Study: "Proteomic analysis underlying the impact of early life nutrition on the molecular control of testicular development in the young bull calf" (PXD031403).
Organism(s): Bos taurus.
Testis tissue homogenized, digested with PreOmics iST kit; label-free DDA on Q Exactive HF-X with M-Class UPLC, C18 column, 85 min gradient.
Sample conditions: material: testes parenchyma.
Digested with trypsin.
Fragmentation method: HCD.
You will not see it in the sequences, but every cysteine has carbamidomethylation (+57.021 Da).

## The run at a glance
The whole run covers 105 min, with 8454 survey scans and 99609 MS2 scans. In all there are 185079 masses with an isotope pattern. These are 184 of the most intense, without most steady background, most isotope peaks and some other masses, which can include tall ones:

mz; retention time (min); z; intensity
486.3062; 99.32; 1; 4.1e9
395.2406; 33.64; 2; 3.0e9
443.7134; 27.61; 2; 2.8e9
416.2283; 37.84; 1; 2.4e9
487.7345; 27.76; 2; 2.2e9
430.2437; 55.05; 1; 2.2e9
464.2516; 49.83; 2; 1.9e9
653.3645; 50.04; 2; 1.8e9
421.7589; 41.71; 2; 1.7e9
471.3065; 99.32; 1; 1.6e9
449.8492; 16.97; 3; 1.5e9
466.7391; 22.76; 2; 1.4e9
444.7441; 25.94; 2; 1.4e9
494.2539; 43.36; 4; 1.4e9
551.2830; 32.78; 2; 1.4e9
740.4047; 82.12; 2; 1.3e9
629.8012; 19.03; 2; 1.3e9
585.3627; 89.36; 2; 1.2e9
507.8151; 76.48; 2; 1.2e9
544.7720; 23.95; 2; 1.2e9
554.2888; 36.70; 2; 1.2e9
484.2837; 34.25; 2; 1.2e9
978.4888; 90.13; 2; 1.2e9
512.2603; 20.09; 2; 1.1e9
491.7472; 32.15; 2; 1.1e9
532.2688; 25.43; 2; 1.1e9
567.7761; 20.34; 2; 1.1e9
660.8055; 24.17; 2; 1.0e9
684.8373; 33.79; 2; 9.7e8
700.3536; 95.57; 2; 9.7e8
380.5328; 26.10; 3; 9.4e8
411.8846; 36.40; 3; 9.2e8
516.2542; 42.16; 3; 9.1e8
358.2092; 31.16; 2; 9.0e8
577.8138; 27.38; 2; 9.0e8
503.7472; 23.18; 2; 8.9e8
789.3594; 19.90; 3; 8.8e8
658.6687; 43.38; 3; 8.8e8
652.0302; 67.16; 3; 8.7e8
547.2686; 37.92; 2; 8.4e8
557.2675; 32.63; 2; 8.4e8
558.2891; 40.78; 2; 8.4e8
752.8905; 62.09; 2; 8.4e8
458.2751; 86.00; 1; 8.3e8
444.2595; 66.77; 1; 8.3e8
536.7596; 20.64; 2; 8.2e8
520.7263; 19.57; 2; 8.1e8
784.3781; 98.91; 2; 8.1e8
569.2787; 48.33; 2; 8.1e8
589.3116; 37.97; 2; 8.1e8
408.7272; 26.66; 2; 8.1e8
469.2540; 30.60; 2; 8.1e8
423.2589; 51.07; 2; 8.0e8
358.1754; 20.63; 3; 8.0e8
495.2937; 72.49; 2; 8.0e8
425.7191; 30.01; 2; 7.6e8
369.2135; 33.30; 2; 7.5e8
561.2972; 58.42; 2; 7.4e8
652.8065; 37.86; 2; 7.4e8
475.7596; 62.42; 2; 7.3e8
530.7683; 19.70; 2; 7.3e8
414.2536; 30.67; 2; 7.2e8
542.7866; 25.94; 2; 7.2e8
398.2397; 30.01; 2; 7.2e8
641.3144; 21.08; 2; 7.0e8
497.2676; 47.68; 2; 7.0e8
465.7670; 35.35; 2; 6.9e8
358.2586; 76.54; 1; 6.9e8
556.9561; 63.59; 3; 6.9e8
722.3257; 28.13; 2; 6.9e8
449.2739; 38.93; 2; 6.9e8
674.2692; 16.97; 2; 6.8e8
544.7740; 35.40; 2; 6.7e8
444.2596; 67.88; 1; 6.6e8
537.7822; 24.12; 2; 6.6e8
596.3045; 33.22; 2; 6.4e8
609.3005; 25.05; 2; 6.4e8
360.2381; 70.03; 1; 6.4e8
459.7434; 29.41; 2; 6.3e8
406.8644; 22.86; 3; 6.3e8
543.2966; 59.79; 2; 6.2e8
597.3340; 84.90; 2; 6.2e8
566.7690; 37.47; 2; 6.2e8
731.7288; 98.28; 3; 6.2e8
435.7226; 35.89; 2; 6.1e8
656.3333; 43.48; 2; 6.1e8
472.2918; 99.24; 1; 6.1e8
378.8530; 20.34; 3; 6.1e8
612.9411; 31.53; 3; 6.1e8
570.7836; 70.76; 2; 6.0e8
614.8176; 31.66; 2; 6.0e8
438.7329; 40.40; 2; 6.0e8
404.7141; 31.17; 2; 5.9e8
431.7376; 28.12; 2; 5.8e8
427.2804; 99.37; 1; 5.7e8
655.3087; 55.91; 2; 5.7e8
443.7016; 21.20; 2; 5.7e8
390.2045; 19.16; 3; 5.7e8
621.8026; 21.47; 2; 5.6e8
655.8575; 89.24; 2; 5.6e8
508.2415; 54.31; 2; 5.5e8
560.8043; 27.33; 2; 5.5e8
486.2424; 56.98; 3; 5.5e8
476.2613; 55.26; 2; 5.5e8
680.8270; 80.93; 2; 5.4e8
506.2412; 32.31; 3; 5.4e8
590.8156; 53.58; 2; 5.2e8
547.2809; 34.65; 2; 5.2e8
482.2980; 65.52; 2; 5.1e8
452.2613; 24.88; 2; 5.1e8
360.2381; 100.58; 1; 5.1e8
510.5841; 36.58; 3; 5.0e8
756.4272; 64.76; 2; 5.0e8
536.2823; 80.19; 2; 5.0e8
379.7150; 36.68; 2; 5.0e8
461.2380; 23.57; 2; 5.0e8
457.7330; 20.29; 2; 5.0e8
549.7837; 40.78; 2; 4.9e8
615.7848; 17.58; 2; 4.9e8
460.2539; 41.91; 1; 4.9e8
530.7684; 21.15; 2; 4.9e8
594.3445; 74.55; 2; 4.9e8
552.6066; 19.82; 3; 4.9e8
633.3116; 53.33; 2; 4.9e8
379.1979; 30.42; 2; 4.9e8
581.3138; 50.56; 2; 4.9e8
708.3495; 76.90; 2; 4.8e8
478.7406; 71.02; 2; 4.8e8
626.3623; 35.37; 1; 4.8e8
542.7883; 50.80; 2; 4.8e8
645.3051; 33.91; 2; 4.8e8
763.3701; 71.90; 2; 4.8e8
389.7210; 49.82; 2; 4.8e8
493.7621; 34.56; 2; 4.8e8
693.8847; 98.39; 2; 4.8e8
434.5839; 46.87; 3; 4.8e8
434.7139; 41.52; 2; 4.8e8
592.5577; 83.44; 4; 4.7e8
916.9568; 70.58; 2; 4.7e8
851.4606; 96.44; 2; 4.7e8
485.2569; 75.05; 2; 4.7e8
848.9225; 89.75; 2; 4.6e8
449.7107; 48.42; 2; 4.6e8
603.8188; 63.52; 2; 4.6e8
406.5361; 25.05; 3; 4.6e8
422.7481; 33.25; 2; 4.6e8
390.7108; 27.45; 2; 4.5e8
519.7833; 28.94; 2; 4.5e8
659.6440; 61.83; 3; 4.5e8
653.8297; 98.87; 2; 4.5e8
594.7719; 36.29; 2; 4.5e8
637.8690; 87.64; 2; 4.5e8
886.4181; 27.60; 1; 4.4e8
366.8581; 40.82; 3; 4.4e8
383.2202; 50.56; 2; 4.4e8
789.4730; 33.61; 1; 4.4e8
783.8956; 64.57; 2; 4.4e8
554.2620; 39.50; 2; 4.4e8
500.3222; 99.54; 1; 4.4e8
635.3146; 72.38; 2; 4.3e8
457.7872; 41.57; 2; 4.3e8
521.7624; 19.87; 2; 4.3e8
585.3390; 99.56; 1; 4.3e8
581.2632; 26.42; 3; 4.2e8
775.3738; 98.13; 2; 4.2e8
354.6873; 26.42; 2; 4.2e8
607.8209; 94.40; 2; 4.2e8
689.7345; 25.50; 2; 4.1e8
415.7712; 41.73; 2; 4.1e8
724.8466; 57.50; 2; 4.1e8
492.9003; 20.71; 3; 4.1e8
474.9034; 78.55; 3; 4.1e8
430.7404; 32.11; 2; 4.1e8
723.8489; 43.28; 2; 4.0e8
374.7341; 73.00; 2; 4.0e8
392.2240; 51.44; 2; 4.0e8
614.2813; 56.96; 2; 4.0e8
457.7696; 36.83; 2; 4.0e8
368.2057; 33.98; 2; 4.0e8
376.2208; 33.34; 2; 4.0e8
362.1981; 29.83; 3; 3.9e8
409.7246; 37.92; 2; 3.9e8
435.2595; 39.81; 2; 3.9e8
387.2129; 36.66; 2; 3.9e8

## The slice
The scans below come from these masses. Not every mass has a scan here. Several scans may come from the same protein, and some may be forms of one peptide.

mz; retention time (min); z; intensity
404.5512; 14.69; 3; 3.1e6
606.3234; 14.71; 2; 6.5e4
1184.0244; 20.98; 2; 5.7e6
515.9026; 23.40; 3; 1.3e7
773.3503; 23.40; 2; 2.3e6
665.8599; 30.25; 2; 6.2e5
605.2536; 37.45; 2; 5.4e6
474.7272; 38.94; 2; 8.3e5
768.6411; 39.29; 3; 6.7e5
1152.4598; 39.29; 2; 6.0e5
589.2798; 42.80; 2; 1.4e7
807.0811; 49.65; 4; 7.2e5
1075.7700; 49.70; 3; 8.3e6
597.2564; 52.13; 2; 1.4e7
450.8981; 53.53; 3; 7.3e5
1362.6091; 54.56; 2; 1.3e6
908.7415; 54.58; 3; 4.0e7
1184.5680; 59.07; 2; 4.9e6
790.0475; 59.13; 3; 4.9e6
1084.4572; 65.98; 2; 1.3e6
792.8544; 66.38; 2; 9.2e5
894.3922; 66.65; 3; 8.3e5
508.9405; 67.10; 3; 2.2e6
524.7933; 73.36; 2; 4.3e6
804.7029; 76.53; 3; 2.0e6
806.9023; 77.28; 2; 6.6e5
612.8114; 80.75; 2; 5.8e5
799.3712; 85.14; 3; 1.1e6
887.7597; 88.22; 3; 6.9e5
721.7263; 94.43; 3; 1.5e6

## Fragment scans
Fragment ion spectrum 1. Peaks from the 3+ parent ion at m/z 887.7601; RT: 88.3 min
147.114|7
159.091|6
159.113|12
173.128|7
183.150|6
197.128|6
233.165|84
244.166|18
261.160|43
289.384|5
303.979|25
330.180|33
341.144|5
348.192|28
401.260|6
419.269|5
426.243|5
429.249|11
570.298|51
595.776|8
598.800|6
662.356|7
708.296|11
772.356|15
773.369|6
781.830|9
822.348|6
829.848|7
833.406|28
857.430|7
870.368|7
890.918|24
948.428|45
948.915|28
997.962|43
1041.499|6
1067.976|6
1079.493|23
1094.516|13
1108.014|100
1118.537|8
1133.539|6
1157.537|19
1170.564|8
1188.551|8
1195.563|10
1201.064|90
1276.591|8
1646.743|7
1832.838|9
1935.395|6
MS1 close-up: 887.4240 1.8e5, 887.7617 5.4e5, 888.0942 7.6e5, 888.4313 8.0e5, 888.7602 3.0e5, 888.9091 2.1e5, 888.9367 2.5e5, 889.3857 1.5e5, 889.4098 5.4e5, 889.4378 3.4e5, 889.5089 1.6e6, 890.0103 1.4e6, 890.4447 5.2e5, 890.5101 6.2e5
Leading candidate: FISVGYVDDTQFVRFDSDSPNPR (0.99)
Source protein: MHC class I antigen (A0A7S6NJ43)
Fragment ions: a2 233.165 | b2 261.160 | b3-18 330.180 | b3 348.192 | b4-18 429.249 | y5 570.298 | y10(2+) 595.776 | y7 772.356 | y14(2+) 833.406 | y8-17 870.368 | y15(2+) 890.918 | y16(2+) 948.428 | y17(2+) 997.962 | y18(2+) 1079.493 | y19(2+) 1108.014 | y20(2+) 1157.537 | b21(2+) 1195.563 | y21(2+) 1201.064

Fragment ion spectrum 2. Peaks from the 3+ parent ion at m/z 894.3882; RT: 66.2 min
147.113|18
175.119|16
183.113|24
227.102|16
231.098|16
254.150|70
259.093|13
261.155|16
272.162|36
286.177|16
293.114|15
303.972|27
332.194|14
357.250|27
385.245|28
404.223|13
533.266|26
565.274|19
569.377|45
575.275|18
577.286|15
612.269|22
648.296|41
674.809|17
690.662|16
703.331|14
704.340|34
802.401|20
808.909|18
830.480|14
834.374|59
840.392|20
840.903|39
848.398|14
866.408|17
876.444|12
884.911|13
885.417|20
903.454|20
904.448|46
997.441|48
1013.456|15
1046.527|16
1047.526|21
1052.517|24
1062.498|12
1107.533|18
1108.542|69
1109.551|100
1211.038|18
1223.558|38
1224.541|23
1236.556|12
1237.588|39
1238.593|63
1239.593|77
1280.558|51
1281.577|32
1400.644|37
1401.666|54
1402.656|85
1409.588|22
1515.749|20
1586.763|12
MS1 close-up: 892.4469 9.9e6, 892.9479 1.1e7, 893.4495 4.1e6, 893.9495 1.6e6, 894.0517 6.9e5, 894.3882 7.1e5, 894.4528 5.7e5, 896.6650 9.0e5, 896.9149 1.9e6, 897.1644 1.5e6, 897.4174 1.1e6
Leading candidate: EEPRAPWM[+15.9949]EQEGPEYWDEQTR selected as M+2 (0.98)
Source protein: MHC class I antigen (A0A7S6NJ43)
Fragment ions: y1 175.119 | a2 231.098 | b2 259.093 | y3 404.223 | y4 533.266 | b5-18 565.274 | y9(2+) 612.269 | y5 648.296 | y6 834.374 | b7-18 848.398 | b7 866.408 | y7 997.441 | b8 1013.456 | y19(2+) 1211.038 | y10 1280.558 | y11 1409.588

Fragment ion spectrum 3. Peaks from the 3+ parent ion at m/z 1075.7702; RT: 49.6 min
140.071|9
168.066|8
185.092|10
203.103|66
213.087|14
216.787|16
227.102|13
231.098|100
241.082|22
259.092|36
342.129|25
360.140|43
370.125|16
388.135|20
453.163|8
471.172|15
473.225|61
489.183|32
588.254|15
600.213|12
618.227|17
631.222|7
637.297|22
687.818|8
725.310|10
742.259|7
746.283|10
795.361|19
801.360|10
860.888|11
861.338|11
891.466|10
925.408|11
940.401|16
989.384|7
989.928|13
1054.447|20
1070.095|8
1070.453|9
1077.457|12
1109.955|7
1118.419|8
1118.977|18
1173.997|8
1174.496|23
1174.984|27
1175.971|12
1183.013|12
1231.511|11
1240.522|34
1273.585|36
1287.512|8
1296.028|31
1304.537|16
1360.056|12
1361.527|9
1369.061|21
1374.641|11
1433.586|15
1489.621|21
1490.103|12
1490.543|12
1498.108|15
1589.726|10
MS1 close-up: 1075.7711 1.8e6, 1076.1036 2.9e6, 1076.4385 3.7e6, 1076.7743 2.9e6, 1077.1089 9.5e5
Leading candidate: TEEEEQDQEEEEMTNTPVHSQHDPEDL (0.99)
Source protein: Protein canopy homolog 4 (CNPY4, Q3SWX1)
Fragment ions: a2 203.103 | b2-18 213.087 | internal PE 227.102 | b2 231.098 | internal EE-18 241.082 | internal EE 259.092 | b3-18 342.129 | b3 360.140 | internal EEE-18 370.125 | internal EEE 388.135 | b4-18 471.172 | y4 473.225 | b4 489.183 | y5 588.254 | b5-18 600.213 | b5 618.227 | y11(2+) 637.297 | y12(2+) 687.818 | y6 725.310 | b6 746.283 | y14(2+) 795.361 | y15(2+) 860.888 | y16(2+) 925.408 | y8 940.401 | b8 989.384 | y17(2+) 989.928 | y18(2+) 1054.447 | prec-17(3+) 1070.095 | y9 1077.457 | y19-18(2+) 1109.955 | b9 1118.419 | y19(2+) 1118.977 | y20-18(2+) 1173.997 | y20-17(2+) 1174.496 | y20(2+) 1183.013 | y21-18(2+) 1231.511 | y21(2+) 1240.522 | y11 1273.585 | y22-17(2+) 1296.028 | y22(2+) 1304.537 | y23-18(2+) 1360.056 | y23(2+) 1369.061 | y12 1374.641 | y24(2+) 1433.586 | b25(2+) 1490.103 | y25(2+) 1498.108 | y14 1589.726

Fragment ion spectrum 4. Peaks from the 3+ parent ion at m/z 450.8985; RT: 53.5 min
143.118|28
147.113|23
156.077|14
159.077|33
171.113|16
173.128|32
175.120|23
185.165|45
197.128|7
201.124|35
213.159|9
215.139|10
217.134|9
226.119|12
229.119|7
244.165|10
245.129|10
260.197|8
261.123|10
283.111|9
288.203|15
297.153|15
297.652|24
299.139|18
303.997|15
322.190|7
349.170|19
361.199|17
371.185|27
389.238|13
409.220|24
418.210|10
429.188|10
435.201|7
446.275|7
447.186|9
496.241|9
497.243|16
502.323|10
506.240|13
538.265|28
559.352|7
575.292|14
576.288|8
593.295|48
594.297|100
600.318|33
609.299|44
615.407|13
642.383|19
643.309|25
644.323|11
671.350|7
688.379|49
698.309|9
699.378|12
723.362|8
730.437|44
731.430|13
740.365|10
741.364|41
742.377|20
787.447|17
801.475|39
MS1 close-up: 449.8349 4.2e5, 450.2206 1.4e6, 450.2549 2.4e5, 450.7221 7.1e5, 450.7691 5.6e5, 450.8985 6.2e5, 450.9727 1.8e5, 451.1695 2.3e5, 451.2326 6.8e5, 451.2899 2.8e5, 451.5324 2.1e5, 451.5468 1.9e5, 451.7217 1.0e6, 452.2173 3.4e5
Leading candidate: KWEAAGVAESFR (0.99)
Source protein: MHC class I antigen (A0A7S6NJ43)
Fragment ions: y1 175.120 | y4-17(2+) 261.123 | y2 322.190 | y3 409.220 | b4-18 497.243 | b10-18(2+) 506.240 | y4 538.265 | y5 609.299 | b6 643.309 | b7 742.377
Apparently also in the isolation window: SAFPFSDK [z=2] - y1 147.113 | b2 159.077 | y3 349.170 | y4 496.241 | y5 593.295 | y6 740.365

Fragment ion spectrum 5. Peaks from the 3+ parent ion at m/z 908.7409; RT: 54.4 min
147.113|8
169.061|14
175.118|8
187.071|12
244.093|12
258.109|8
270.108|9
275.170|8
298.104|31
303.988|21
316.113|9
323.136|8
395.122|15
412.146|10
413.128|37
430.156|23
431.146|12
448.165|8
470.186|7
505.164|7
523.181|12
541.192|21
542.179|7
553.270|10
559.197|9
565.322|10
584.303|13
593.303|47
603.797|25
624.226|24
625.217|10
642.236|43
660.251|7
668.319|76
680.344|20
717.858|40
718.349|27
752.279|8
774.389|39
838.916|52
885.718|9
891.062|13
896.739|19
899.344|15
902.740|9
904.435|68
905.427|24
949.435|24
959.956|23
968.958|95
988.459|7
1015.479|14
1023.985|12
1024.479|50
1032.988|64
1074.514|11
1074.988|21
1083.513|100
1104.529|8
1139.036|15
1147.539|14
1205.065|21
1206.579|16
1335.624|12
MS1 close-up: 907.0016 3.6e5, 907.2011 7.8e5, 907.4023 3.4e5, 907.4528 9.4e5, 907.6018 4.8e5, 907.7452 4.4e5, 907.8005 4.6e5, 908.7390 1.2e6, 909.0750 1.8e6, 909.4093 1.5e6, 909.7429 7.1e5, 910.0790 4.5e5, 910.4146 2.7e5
Leading candidate: EGEDQTQEMELVETRPSGDGNFQK (0.99)
Source protein: MHC class I antigen (A0A7S6NJ43)
Fragment ions: y1 147.113 | b2-18 169.061 | b2 187.071 | internal DQ 244.093 | internal QE 258.109 | y2 275.170 | b3-18 298.104 | b3 316.113 | b4-18 413.128 | internal GEDQ 430.156 | b4 431.146 | b5-18 541.192 | b5-17 542.179 | y10(2+) 553.270 | b5 559.197 | y5 593.303 | y11(2+) 603.797 | b6-18 642.236 | b6 660.251 | y12(2+) 668.319 | y13(2+) 717.858 | y14(2+) 774.389 | y15(2+) 838.916 | b8-18 899.344 | prec-18(3+) 902.740 | y16(2+) 904.435 | y9 949.435 | y17-18(2+) 959.956 | y17(2+) 968.958 | y18-18(2+) 1023.985 | y18-17(2+) 1024.479 | y18(2+) 1032.988 | y19-18(2+) 1074.514 | y19-17(2+) 1074.988 | y19(2+) 1083.513 | y20-17(2+) 1139.036 | y20(2+) 1147.539 | y21(2+) 1205.065 | y11 1206.579 | y12 1335.624

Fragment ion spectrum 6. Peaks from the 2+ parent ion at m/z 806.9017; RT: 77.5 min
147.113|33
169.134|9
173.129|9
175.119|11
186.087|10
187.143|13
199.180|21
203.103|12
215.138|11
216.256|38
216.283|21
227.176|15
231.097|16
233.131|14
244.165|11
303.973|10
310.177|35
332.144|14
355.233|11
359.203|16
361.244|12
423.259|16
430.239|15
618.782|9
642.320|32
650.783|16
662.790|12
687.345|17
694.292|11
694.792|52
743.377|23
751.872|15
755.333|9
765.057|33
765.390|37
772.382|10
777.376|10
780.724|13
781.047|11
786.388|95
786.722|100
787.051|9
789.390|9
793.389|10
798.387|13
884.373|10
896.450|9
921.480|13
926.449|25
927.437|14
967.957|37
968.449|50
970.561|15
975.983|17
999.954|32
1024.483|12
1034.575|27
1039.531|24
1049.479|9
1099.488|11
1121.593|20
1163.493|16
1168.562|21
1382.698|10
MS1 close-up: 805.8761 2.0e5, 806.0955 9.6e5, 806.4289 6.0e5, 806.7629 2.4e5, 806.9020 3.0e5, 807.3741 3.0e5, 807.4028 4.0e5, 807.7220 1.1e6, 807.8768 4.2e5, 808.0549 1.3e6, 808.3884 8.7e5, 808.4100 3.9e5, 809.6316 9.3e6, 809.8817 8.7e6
Leading candidate: TETLELSDLYVSDK (0.90)
Source protein: EH domain binding protein 1 (EHBP1, A0A3Q1N0R5)
Fragment ions: y1 147.113 | a2 203.103 | b2 231.097 | b3 332.144 | b6 687.345 | prec-17(2+) 798.387 | y8 926.449 | y9 1039.531 | y10 1168.562 | y12 1382.698

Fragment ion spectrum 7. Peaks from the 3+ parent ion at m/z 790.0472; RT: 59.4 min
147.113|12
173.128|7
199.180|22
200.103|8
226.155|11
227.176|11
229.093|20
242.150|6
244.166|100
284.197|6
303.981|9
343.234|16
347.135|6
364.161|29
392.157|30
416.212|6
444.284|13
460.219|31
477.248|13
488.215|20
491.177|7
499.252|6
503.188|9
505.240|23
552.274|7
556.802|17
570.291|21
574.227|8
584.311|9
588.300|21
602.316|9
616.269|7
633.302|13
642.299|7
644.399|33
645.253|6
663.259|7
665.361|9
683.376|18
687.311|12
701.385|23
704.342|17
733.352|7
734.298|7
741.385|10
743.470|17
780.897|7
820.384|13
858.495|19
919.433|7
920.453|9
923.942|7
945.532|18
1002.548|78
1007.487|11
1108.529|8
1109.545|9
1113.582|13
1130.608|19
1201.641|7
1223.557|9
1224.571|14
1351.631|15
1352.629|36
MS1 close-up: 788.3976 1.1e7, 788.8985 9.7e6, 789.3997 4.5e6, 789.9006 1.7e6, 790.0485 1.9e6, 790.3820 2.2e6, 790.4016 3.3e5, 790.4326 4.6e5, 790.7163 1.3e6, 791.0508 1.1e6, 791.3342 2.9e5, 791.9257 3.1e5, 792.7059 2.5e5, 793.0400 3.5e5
Leading candidate: GGNYIQASSSDSAQGSDVSLTVPK (0.99)
Source protein: MHC class I antigen (A0A7S6NJ43)
Fragment ions: y1 147.113 | internal QA 200.103 | y2-18 226.155 | b3 229.093 | internal IQ 242.150 | y2 244.166 | y3 343.234 | a4 364.161 | b4 392.157 | y4 444.284 | a5 477.248 | b5-17 488.215 | b5 505.240 | y11-18(2+) 556.802 | b6-17 616.269 | b6 633.302 | y6 644.399 | b7-17 687.311 | b7 704.342 | y7 743.470 | y8 858.495 | y19-17(2+) 923.942 | y9 945.532 | y10 1002.548 | y11-17 1113.582 | y11 1130.608 | y12 1201.641

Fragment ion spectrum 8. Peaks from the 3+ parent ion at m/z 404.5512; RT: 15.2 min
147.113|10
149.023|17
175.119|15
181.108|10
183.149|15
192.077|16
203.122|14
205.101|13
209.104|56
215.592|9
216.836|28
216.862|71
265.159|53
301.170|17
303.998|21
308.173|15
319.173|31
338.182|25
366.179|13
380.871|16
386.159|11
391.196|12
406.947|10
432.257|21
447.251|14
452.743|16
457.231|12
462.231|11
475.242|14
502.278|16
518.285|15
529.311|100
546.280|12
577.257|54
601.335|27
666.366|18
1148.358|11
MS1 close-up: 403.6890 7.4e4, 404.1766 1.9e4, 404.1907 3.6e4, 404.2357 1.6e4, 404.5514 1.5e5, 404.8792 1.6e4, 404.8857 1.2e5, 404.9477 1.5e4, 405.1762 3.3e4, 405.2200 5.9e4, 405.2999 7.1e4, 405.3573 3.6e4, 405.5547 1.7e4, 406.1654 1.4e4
Leading candidate: AHVTHHPISGR (0.99)
Source protein: MHC class I antigen (A0A7S6NJ43)
Fragment ions: y1 175.119 | a2 181.108 | b2 209.104 | y5(2+) 265.159 | b3 308.173 | y3 319.173 | internal HVT 338.182 | y10(3+) 380.871 | y4 432.257 | y8(2+) 452.743 | internal HVTH 475.242 | y9(2+) 502.278 | a5 518.285 | y5 529.311 | b5 546.280 | y6 666.366

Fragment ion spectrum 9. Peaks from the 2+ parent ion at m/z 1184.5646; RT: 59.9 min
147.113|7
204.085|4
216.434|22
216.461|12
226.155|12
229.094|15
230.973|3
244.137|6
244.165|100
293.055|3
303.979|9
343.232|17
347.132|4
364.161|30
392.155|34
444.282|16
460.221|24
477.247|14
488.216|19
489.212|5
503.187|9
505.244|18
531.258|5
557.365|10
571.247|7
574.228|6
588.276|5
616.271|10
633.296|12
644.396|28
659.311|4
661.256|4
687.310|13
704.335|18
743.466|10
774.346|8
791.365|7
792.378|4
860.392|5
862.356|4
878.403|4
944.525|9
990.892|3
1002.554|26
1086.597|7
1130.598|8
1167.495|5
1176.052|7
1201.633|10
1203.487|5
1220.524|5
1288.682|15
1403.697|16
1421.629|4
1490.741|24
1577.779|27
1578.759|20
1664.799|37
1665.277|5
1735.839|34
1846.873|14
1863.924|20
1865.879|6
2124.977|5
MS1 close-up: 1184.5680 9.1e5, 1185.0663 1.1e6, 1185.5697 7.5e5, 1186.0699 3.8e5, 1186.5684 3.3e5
Same neutral mass as scan 7, at another charge. Shared peaks include scan 7's y2, y3, y4, y6, y7, y10, y11 and y12.
Leading candidate: GGNYIQASSSDSAQGSDVSLTVPK (0.99)
Source protein: MHC class I antigen (A0A7S6NJ43)
Fragment ions: y1 147.113 | y2-18 226.155 | b3 229.094 | y2 244.165 | y3 343.232 | a4 364.161 | b4 392.155 | y4 444.282 | a5 477.247 | b5-17 488.216 | b5 505.244 | y5 557.365 | b6-17 616.271 | b6 633.296 | y6 644.396 | b7-17 687.310 | b7 704.335 | y7 743.466 | b8-17 774.346 | b8 791.365 | b9-18 860.392 | b9 878.403 | y10 1002.554 | y11 1130.598 | b12 1167.495 | prec-17(2+) 1176.052 | y12 1201.633 | b13-18 1220.524 | y13 1288.682 | y14 1403.697 | y15 1490.741 | y16 1577.779 | y17 1664.799 | y18 1735.839 | y19-17 1846.873 | y19 1863.924 | b22 2124.977

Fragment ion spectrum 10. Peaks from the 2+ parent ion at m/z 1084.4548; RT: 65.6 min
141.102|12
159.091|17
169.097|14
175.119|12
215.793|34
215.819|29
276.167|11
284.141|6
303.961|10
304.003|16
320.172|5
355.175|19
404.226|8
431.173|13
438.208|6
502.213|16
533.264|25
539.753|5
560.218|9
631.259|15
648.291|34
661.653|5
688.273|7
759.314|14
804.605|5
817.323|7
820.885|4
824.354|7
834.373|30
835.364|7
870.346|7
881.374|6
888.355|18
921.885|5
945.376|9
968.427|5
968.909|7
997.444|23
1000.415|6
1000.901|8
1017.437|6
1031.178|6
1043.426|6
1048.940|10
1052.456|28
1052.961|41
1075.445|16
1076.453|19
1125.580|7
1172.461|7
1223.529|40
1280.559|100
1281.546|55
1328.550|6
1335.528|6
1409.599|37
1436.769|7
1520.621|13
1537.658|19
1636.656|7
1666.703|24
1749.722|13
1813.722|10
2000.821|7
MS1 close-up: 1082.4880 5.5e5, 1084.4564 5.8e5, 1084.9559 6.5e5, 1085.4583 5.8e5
Leading candidate: APWM[+15.9949]EQEGPEYWDEQTR (0.85); else APWM[+15.9949]EQEGPEYWDQETR (0.10)
Source protein: MHC class I antigen (A0A7S6NJ43)
Fragment ions for the first candidate: a2 141.102 | W immonium 159.091 | b2 169.097 | y1 175.119 | y2 276.167 | internal PW 284.141 | b3 355.175 | y3 404.226 | internal PWM[+15.9949] 431.173 | b4 502.213 | y4 533.264 | internal PWM[+15.9949]E 560.218 | b5 631.259 | y5 648.291 | internal PWM[+15.9949]EQ 688.273 | b6 759.314 | internal PWM[+15.9949]EQE 817.323 | b7-64 824.354 | y6 834.373 | b7-18 870.346 | b7 888.355 | b8 945.376 | y7 997.444 | y15(2+) 1000.415 | y16(2+) 1048.940 | prec-64(2+) 1052.456 | prec-64(2+) iso1 1052.961 | prec-18(2+) 1075.445 | y9 1223.529 | y10 1280.559 | y11 1409.599 | b12 1520.621 | y12 1537.658 | y13 1666.703 | y14 1813.722

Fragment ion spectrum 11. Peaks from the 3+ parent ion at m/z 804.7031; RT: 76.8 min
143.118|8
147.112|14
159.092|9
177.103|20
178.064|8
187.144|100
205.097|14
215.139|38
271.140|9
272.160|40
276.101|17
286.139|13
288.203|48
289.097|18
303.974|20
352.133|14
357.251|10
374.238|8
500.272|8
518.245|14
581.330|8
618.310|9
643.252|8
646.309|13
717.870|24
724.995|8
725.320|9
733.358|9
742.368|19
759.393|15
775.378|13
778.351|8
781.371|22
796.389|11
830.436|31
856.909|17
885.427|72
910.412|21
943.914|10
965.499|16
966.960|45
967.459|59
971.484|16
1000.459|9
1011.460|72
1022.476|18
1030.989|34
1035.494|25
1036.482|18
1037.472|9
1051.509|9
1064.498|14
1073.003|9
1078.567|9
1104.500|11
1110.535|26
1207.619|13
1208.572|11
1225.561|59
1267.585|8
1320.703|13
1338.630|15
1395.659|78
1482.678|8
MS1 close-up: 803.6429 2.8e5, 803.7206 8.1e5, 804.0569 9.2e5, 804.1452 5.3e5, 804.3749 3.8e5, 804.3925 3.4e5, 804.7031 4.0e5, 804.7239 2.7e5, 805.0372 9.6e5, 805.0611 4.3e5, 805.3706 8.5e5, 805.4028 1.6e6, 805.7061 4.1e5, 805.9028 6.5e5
Leading candidate: GFM[+15.9949]QYGYDGRDYLALNEDLR (0.50); else GFM[+15.9949]QYGYDGRDYIALNEDLR (0.50)
Source protein: MHC class I antigen (A0A7S6NJ43)
Fragment ions for the first candidate: a2 177.103 | b2 205.097 | y2 288.203 | b3 352.133 | b5 643.252 | y5 646.309 | y12(2+) 717.870 | y6-17 742.368 | y6 759.393 | y13(2+) 775.378 | y7 830.436 | y14(2+) 856.909 | y15(2+) 885.427 | y16(2+) 966.960 | y16(2+) iso1 967.459 | y17-17(2+) 1022.476 | y17(2+) 1030.989 | y18(2+) 1104.500
Apparently also in the isolation window: TIGLDVTEYEDNLK [z=2] - y1 147.112 | b2 215.139 | b3 272.160 | y3 374.238 | b5 500.272 | y5 618.310 | y6 781.371 | y7 910.412 | y8 1011.460 | y9 1110.535 | y10 1225.561 | y12 1395.659

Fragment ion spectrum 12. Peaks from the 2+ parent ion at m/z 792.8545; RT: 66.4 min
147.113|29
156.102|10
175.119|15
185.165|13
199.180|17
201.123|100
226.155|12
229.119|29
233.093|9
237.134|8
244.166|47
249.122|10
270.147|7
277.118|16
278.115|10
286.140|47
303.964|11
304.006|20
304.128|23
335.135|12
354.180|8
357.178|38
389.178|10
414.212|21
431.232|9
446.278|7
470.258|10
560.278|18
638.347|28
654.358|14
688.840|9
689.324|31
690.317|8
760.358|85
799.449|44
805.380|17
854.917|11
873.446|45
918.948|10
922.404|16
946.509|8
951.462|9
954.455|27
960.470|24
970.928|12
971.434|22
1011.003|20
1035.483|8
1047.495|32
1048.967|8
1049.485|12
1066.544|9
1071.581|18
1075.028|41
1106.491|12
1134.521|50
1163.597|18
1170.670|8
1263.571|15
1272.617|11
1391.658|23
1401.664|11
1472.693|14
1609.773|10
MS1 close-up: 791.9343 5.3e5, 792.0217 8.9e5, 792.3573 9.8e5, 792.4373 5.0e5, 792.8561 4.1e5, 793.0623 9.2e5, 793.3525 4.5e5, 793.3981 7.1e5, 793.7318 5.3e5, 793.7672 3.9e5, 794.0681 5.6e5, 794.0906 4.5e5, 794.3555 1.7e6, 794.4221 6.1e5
Leading candidate: SSFESSCPQ[+0.9840]QWIK (0.40); else SSFESSCPQQ[+0.9840]WIK (0.35); else something else (0.25)
Source protein: Cytochrome c oxidase assembly factor 6 homolog (COA6, Q2M2S5), if the peptide is right
Fragment ions for the first candidate: y1 147.113 | b3-18 304.128 | y3 446.278 | y7 960.470 | y8 1047.495 | y9 1134.521 | y10 1263.571

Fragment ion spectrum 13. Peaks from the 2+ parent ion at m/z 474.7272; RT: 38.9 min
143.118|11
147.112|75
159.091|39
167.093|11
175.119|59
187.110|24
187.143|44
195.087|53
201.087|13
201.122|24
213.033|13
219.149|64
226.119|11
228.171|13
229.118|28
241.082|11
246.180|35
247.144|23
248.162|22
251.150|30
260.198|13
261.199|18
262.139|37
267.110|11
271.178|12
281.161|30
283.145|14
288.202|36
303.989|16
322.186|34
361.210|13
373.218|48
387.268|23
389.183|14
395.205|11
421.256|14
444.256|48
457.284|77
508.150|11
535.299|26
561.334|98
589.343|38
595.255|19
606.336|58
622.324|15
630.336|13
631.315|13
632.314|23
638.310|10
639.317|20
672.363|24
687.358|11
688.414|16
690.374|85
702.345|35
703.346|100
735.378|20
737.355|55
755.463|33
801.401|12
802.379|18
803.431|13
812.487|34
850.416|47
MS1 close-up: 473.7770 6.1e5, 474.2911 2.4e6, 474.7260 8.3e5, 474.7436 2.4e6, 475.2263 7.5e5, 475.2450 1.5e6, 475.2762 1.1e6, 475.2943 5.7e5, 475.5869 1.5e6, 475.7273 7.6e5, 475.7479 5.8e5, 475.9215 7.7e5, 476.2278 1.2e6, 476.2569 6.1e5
Leading candidate: no confident match
Part of the spectrum fits: LHAVNAEESSVLR [z=3] - y1 175.119 | b2 251.150 | y2 288.202 | b3 322.186 | y3 387.268 | b4 421.256 | b5 535.299 | y5 561.334 | b6 606.336 | y6 690.374 | b7 735.378

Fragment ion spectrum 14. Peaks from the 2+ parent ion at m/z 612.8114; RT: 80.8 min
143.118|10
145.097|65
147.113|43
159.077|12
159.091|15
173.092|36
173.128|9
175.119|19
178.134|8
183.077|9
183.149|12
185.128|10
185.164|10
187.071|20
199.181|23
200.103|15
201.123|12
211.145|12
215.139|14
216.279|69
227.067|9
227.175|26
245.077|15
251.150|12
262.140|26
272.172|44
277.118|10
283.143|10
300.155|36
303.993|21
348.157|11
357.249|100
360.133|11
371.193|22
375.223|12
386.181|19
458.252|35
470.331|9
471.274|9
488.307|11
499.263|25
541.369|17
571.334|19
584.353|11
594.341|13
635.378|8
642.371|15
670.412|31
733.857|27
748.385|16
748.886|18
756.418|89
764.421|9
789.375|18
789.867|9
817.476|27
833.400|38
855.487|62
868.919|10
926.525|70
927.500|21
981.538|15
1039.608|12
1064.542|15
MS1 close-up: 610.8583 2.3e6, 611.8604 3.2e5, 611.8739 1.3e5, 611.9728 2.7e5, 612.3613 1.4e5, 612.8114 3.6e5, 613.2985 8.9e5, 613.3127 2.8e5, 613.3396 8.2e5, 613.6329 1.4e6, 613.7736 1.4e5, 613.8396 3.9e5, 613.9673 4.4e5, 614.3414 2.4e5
Leading candidate: EDYFEAIPLK (0.99)
Source protein: Calmin (CLMN, A0A3Q1M7W6)
Fragment ions: y1 147.113 | b2-18 227.067 | b2 245.077 | y3 357.249 | y4 470.331 | y5 541.369 | y6 670.412 | y7 817.476
Apparently also in the isolation window: GEIAVNALWPR [z=2] - y1 175.119 | b2 187.071 | y2 272.172 | b3 300.155 | b4 371.193 | y3 458.252 | y4 571.334 | y5 642.371 | y6 756.418 | y7 855.487 | y8 926.525 | y9 1039.608

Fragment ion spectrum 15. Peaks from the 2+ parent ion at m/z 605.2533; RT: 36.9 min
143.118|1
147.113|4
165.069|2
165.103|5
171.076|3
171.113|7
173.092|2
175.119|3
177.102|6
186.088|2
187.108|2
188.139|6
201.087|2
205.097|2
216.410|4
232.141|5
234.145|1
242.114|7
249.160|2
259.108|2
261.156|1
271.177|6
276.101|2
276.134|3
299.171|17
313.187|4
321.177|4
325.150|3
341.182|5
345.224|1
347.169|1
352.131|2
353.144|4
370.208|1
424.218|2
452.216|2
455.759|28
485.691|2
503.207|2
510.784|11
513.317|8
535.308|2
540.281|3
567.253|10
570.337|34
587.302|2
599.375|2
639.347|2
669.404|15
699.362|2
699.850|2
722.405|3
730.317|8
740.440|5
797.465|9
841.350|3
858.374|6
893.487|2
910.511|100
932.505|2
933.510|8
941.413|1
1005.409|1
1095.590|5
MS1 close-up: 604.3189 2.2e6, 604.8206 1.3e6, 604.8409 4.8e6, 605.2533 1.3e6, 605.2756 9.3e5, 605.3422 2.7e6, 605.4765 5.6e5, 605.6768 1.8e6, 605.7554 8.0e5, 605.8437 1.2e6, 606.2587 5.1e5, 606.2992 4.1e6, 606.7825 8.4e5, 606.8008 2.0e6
Leading candidate: GFM[+15.9949]QYGYDGR (0.90)
Source protein: MHC class I antigen (A0A7S6NJ43)
Fragment ions: y1 175.119 | a2 177.102 | b2 205.097 | y2 232.141 | y3 347.169 | b3 352.131 | y8(2+) 503.207 | y5 567.253 | y6 730.317 | y7-17 841.350 | y7 858.374 | y8-64 941.413 | y8 1005.409

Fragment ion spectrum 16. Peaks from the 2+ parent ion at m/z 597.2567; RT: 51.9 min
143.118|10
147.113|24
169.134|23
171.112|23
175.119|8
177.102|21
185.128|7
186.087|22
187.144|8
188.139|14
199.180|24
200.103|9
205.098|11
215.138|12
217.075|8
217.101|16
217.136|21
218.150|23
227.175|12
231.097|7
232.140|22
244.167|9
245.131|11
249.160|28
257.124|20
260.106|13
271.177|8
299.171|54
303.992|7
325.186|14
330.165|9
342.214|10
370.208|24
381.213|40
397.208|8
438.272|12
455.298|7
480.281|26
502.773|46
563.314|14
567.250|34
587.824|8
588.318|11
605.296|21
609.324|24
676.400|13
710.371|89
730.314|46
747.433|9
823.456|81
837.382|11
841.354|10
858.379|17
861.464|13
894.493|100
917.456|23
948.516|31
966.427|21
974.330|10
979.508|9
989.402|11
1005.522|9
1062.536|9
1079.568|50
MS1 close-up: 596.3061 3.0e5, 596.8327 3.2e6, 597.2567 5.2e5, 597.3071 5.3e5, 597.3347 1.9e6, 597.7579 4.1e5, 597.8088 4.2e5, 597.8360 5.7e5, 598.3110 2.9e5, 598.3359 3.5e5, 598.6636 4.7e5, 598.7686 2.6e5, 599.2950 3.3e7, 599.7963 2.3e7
Compared with scan 15, this peptide measures about 15.99 Da lighter. Shared peaks include scan 15's b2, y1, y2, y5, y6 and y7. Moved by the same mass: that scan's y8 to 989.402.
Leading candidate: GFMQYGYDGR (0.90)
Source protein: MHC class I antigen (A0A7S6NJ43)
Fragment ions: y1 175.119 | a2 177.102 | b2 205.098 | y2 232.140 | y5 567.250 | y6 730.314 | y7-17 841.354 | y7 858.379 | y8 989.402
Apparently also in the isolation window: LGQALTEVYAK [z=2] - y1 147.113 | b2 171.112 | y2 218.150 | b3 299.171 | b4 370.208 | y3 381.213 | y4 480.281 | y5 609.324 | y6 710.371 | y7 823.456 | y8 894.493 | y10 1079.568

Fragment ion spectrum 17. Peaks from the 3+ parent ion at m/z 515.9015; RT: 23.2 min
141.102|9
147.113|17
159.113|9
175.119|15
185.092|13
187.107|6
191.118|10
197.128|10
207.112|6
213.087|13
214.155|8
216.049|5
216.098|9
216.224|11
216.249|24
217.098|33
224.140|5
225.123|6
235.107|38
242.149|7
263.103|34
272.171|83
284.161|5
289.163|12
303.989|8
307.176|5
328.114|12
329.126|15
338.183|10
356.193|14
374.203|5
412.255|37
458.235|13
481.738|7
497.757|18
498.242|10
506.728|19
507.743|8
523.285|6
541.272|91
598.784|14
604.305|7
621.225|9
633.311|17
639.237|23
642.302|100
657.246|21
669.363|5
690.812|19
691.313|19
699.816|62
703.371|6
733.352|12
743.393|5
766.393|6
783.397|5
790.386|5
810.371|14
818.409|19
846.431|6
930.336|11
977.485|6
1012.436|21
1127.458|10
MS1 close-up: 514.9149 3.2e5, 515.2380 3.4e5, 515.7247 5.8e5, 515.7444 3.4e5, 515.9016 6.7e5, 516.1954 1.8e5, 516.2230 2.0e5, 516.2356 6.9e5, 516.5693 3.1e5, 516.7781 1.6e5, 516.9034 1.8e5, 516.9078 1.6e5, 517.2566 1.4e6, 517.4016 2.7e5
Leading candidate: FDSDSPNPREEPR (0.99)
Source protein: MHC class I antigen (A0A7S6NJ43)
Fragment ions: y1 175.119 | internal SP 185.092 | a2 235.107 | b2 263.103 | y2 272.171 | y8(2+) 497.757 | y9(2+) 541.272 | y10(2+) 598.784 | y11(2+) 642.302 | y12-18(2+) 690.812 | y12-18(2+) iso1 691.313 | y12(2+) 699.816 | y8-17 977.485

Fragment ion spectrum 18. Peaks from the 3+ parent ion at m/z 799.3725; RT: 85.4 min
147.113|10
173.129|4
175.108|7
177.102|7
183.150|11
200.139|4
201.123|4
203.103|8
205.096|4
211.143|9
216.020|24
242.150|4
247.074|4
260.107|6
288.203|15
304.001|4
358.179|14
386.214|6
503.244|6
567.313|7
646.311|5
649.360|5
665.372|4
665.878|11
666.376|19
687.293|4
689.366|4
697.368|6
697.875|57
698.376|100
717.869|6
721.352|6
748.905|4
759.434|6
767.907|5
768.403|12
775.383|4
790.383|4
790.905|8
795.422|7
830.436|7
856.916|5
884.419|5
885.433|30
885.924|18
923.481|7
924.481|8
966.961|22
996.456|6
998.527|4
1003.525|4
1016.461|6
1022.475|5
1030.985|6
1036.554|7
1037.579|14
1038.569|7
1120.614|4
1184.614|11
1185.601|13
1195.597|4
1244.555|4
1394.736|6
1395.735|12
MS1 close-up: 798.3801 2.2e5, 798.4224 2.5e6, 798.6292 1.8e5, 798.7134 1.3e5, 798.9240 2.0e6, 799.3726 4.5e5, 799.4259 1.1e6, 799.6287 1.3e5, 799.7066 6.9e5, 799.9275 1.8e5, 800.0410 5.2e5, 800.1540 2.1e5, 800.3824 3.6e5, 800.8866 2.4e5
Leading candidate: GFMQYGYDGRDYLALNEDLR (0.50); else GFMQYGYDGRDYIALNEDLR (0.50)
Source protein: MHC class I antigen (A0A7S6NJ43)
Fragment ions for the first candidate: a2 177.102 | b2 205.096 | y2 288.203 | y5 646.311 | y12(2+) 717.869 | y13(2+) 775.383 | y7 830.436 | y14(2+) 856.916 | y15(2+) 885.433 | y16(2+) 966.961 | y17-17(2+) 1022.475 | y17(2+) 1030.985

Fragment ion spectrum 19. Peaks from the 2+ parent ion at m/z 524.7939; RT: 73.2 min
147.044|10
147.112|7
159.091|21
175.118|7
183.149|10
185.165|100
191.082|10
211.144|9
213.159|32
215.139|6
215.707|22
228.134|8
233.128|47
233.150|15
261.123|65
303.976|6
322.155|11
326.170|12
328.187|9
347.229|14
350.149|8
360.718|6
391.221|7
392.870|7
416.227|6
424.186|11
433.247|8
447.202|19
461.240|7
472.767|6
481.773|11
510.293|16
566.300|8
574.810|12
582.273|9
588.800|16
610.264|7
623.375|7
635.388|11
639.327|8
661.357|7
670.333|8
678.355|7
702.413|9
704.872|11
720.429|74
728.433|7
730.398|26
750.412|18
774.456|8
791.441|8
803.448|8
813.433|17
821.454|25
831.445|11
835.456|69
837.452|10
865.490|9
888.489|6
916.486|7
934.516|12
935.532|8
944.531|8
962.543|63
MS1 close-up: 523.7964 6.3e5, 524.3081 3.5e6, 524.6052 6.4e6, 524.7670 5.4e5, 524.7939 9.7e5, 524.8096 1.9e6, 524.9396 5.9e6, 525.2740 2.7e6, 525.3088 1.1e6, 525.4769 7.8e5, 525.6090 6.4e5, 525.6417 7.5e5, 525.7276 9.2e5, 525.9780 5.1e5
Leading candidate: GGIADALLYR (0.90)
Source protein: Cytochrome c oxidase subunit 7A2, mitochondrial (COX7A2, P13184)
Fragment ions: y1 175.118 | b3 228.134 | y5 635.388 | y6 750.412 | y7-18 803.448 | y7 821.454
Apparently also in the isolation window: LVDPLYSIK [z=2] - y1 147.112 | b2 213.159 | b3 328.187 | y3 347.229 | y4 510.293 | y5 623.375 | y6 720.429 | y7 835.456

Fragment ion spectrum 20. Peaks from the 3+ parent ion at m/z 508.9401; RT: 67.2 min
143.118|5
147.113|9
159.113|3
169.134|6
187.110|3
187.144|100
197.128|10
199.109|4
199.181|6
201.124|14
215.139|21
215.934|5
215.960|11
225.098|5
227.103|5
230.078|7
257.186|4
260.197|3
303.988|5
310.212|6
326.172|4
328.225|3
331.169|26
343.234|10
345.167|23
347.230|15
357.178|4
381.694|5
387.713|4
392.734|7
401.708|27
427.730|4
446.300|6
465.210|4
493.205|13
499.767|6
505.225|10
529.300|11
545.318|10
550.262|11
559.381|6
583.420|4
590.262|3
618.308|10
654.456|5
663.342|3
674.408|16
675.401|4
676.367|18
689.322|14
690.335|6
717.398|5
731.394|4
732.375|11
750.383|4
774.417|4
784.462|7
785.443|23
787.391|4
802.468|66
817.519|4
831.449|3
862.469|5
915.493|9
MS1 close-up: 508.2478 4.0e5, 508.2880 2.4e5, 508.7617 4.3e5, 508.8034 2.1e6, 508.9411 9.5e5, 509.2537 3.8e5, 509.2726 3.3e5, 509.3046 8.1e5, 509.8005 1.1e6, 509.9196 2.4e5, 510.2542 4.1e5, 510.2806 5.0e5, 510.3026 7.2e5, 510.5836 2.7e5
Leading candidate: SHPEVISVFGEPVK (0.90)
Source protein: Mitochondrial import inner membrane translocase subunit Tim21 (TIMM21, Q3SZV6)
Fragment ions: y1 147.113 | b2 225.098 | y3 343.234 | y5 529.300 | b5 550.262 | b6 663.342 | y6 676.367 | b7-18 732.375 | b7 750.383 | y8 862.469
Apparently also in the isolation window: TIQDLVSLK [z=2] - b2 215.139 | y2 260.197 | y3 347.230 | y4 446.300 | y5 559.381 | y6 674.408 | y7 802.468

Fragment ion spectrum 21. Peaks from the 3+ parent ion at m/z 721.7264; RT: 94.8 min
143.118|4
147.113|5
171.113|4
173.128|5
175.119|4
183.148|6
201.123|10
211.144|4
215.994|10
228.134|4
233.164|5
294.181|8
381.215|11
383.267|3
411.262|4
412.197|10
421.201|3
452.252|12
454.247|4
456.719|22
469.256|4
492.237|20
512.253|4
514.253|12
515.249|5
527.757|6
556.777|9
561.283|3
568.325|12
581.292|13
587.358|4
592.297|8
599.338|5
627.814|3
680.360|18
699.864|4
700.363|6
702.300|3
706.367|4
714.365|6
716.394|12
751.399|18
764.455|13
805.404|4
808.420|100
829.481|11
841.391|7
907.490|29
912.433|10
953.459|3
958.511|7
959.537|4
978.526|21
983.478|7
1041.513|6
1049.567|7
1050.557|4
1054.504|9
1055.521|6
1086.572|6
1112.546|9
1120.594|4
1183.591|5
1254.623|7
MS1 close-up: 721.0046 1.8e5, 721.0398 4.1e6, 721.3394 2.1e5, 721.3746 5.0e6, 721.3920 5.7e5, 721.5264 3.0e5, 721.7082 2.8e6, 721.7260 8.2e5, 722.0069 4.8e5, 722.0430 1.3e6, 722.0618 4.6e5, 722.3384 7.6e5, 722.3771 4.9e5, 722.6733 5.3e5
Leading candidate: no reliable match
Part of the spectrum fits: LSPITSDPTEAAAVGAVEASFK [z=3] - y1 147.113 | b2 201.123 | y2 294.181 | y3 381.215 | b4 411.262 | y4 452.252 | y5 581.292 | b6 599.338 | y6 680.360 | b7 714.365 | y7 751.399 | y8 808.420 | y9 907.490 | y10 978.526 | b10 1041.513 | y11 1049.567 | b11 1112.546 | y12 1120.594 | b12 1183.591 | b13 1254.623

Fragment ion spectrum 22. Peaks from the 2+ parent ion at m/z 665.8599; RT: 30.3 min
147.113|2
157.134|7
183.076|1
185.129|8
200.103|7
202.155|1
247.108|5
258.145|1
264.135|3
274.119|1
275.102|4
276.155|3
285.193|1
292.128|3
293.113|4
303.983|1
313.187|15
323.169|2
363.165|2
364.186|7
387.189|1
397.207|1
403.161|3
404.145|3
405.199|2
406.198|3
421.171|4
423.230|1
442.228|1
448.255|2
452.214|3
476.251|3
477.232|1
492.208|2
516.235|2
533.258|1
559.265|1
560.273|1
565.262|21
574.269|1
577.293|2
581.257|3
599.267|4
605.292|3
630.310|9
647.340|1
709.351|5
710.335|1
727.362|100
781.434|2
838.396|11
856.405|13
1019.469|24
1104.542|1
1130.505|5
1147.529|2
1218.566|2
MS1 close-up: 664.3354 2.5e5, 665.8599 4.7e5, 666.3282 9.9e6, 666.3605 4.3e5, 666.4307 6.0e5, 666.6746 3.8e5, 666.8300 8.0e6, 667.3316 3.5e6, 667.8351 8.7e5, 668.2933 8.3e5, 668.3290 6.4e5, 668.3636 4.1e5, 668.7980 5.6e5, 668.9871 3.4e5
Leading candidate: ILDYSVHAERK (0.60); else YQALKIHAEEK selected as M+1 (0.15); else something else (0.25)
Source protein: Protein canopy homolog 4 (CNPY4, Q3SWX1), if the peptide is right
Fragment ions for the first candidate: y1 147.113 | y9 1104.542
Apparently also in the isolation window: LAQYEPPQEEK [z=2] - b2 185.129 | y2 276.155 | b3 313.187 | y3 405.199 | b4 476.251 | y4 533.258 | b5 605.292 | y5 630.310 | y6 727.362 | y7 856.405 | y8 1019.469 | y9 1147.529 | y10 1218.566

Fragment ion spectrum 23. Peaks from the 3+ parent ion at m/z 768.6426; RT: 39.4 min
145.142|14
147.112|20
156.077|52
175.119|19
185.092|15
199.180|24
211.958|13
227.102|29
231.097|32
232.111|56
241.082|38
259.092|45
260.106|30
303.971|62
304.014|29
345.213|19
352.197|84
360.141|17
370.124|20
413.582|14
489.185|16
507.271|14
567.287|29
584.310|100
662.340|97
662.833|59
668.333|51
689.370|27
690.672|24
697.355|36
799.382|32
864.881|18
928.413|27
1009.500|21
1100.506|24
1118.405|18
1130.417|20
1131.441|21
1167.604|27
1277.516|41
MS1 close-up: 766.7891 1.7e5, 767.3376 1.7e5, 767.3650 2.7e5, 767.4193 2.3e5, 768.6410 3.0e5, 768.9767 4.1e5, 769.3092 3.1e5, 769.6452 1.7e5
Relative to scan 3, this peptide measures about 921.38 Da lighter. The peaks in common include scan 3's b2, b3, b4 and b9. Shifted by that mass: scan 3's y9 to 156.077 (y1 here), y11 to 352.197 (y3 here), y14 to 668.333 (y6 here).
Leading candidate: TEEEEQDQEEEEMTNTPVH (0.99)
Source protein: Protein canopy homolog 4 (CNPY4, Q3SWX1)
Fragment ions: y1 156.077 | b2 231.097 | y3 352.197 | b3 360.141 | b4 489.185 | y5 567.287 | y6 668.333 | y7 799.382 | y8 928.413 | b9 1118.405

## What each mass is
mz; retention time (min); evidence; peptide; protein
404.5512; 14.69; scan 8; AHVTHHPISGR; MHC class I antigen (A0A7S6NJ43)
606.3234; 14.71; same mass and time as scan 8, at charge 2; AHVTHHPISGR; MHC class I antigen (A0A7S6NJ43)
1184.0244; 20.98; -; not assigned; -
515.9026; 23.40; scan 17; FDSDSPNPREEPR; MHC class I antigen (A0A7S6NJ43)
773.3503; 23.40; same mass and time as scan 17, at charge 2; FDSDSPNPREEPR; MHC class I antigen (A0A7S6NJ43)
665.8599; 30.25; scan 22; ILDYSVHAERK (uncertain); CNPY4, if the peptide is right
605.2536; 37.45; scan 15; GFM[+15.9949]QYGYDGR; MHC class I antigen (A0A7S6NJ43)
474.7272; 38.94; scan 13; not assigned; -
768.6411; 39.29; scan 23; TEEEEQDQEEEEMTNTPVH; CNPY4
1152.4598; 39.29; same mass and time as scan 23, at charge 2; TEEEEQDQEEEEMTNTPVH; CNPY4
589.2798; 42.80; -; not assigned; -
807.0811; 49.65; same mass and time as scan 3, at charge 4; TEEEEQDQEEEEMTNTPVHSQHDPEDL; CNPY4
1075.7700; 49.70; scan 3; TEEEEQDQEEEEMTNTPVHSQHDPEDL; CNPY4
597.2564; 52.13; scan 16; GFMQYGYDGR; MHC class I antigen (A0A7S6NJ43)
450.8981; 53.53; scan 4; KWEAAGVAESFR; MHC class I antigen (A0A7S6NJ43)
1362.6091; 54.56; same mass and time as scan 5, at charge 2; EGEDQTQEMELVETRPSGDGNFQK; MHC class I antigen (A0A7S6NJ43)
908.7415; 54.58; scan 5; EGEDQTQEMELVETRPSGDGNFQK; MHC class I antigen (A0A7S6NJ43)
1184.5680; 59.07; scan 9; GGNYIQASSSDSAQGSDVSLTVPK; MHC class I antigen (A0A7S6NJ43)
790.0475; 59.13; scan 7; GGNYIQASSSDSAQGSDVSLTVPK; MHC class I antigen (A0A7S6NJ43)
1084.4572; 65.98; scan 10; APWM[+15.9949]EQEGPEYWDEQTR; MHC class I antigen (A0A7S6NJ43)
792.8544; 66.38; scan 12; SSFESSCPQ[+0.9840]QWIK (only a guess); COA6, if the peptide is right
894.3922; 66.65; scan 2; EEPRAPWM[+15.9949]EQEGPEYWDEQTR selected as M+2; MHC class I antigen (A0A7S6NJ43)
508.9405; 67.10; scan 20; SHPEVISVFGEPVK; TIMM21
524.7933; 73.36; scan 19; GGIADALLYR; COX7A2
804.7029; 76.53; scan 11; GFM[+15.9949]QYGYDGRDYLALNEDLR (I or L uncertain); MHC class I antigen (A0A7S6NJ43)
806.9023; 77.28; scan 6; TETLELSDLYVSDK; EHBP1
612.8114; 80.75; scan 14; EDYFEAIPLK; CLMN
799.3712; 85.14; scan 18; GFMQYGYDGRDYLALNEDLR (I or L uncertain); MHC class I antigen (A0A7S6NJ43)
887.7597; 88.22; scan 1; FISVGYVDDTQFVRFDSDSPNPR; MHC class I antigen (A0A7S6NJ43)
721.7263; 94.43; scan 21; not assigned; -

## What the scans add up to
- Scans 1, 2, 4, 5, 7, 8, 9, 10, 11, 15, 16, 17 and 18: 10 peptides of MHC class I antigen (A0A7S6NJ43). These scans cover residues 43-86, 133-152, 167-178, 208-218, 241-264 and 336-359 of its 359 residues.
- Scans 3 and 23: 2 peptides of Protein canopy homolog 4 (CNPY4, Q3SWX1). These scans cover residues 213-239 of its 239 residues. Scan 22 may belong here too.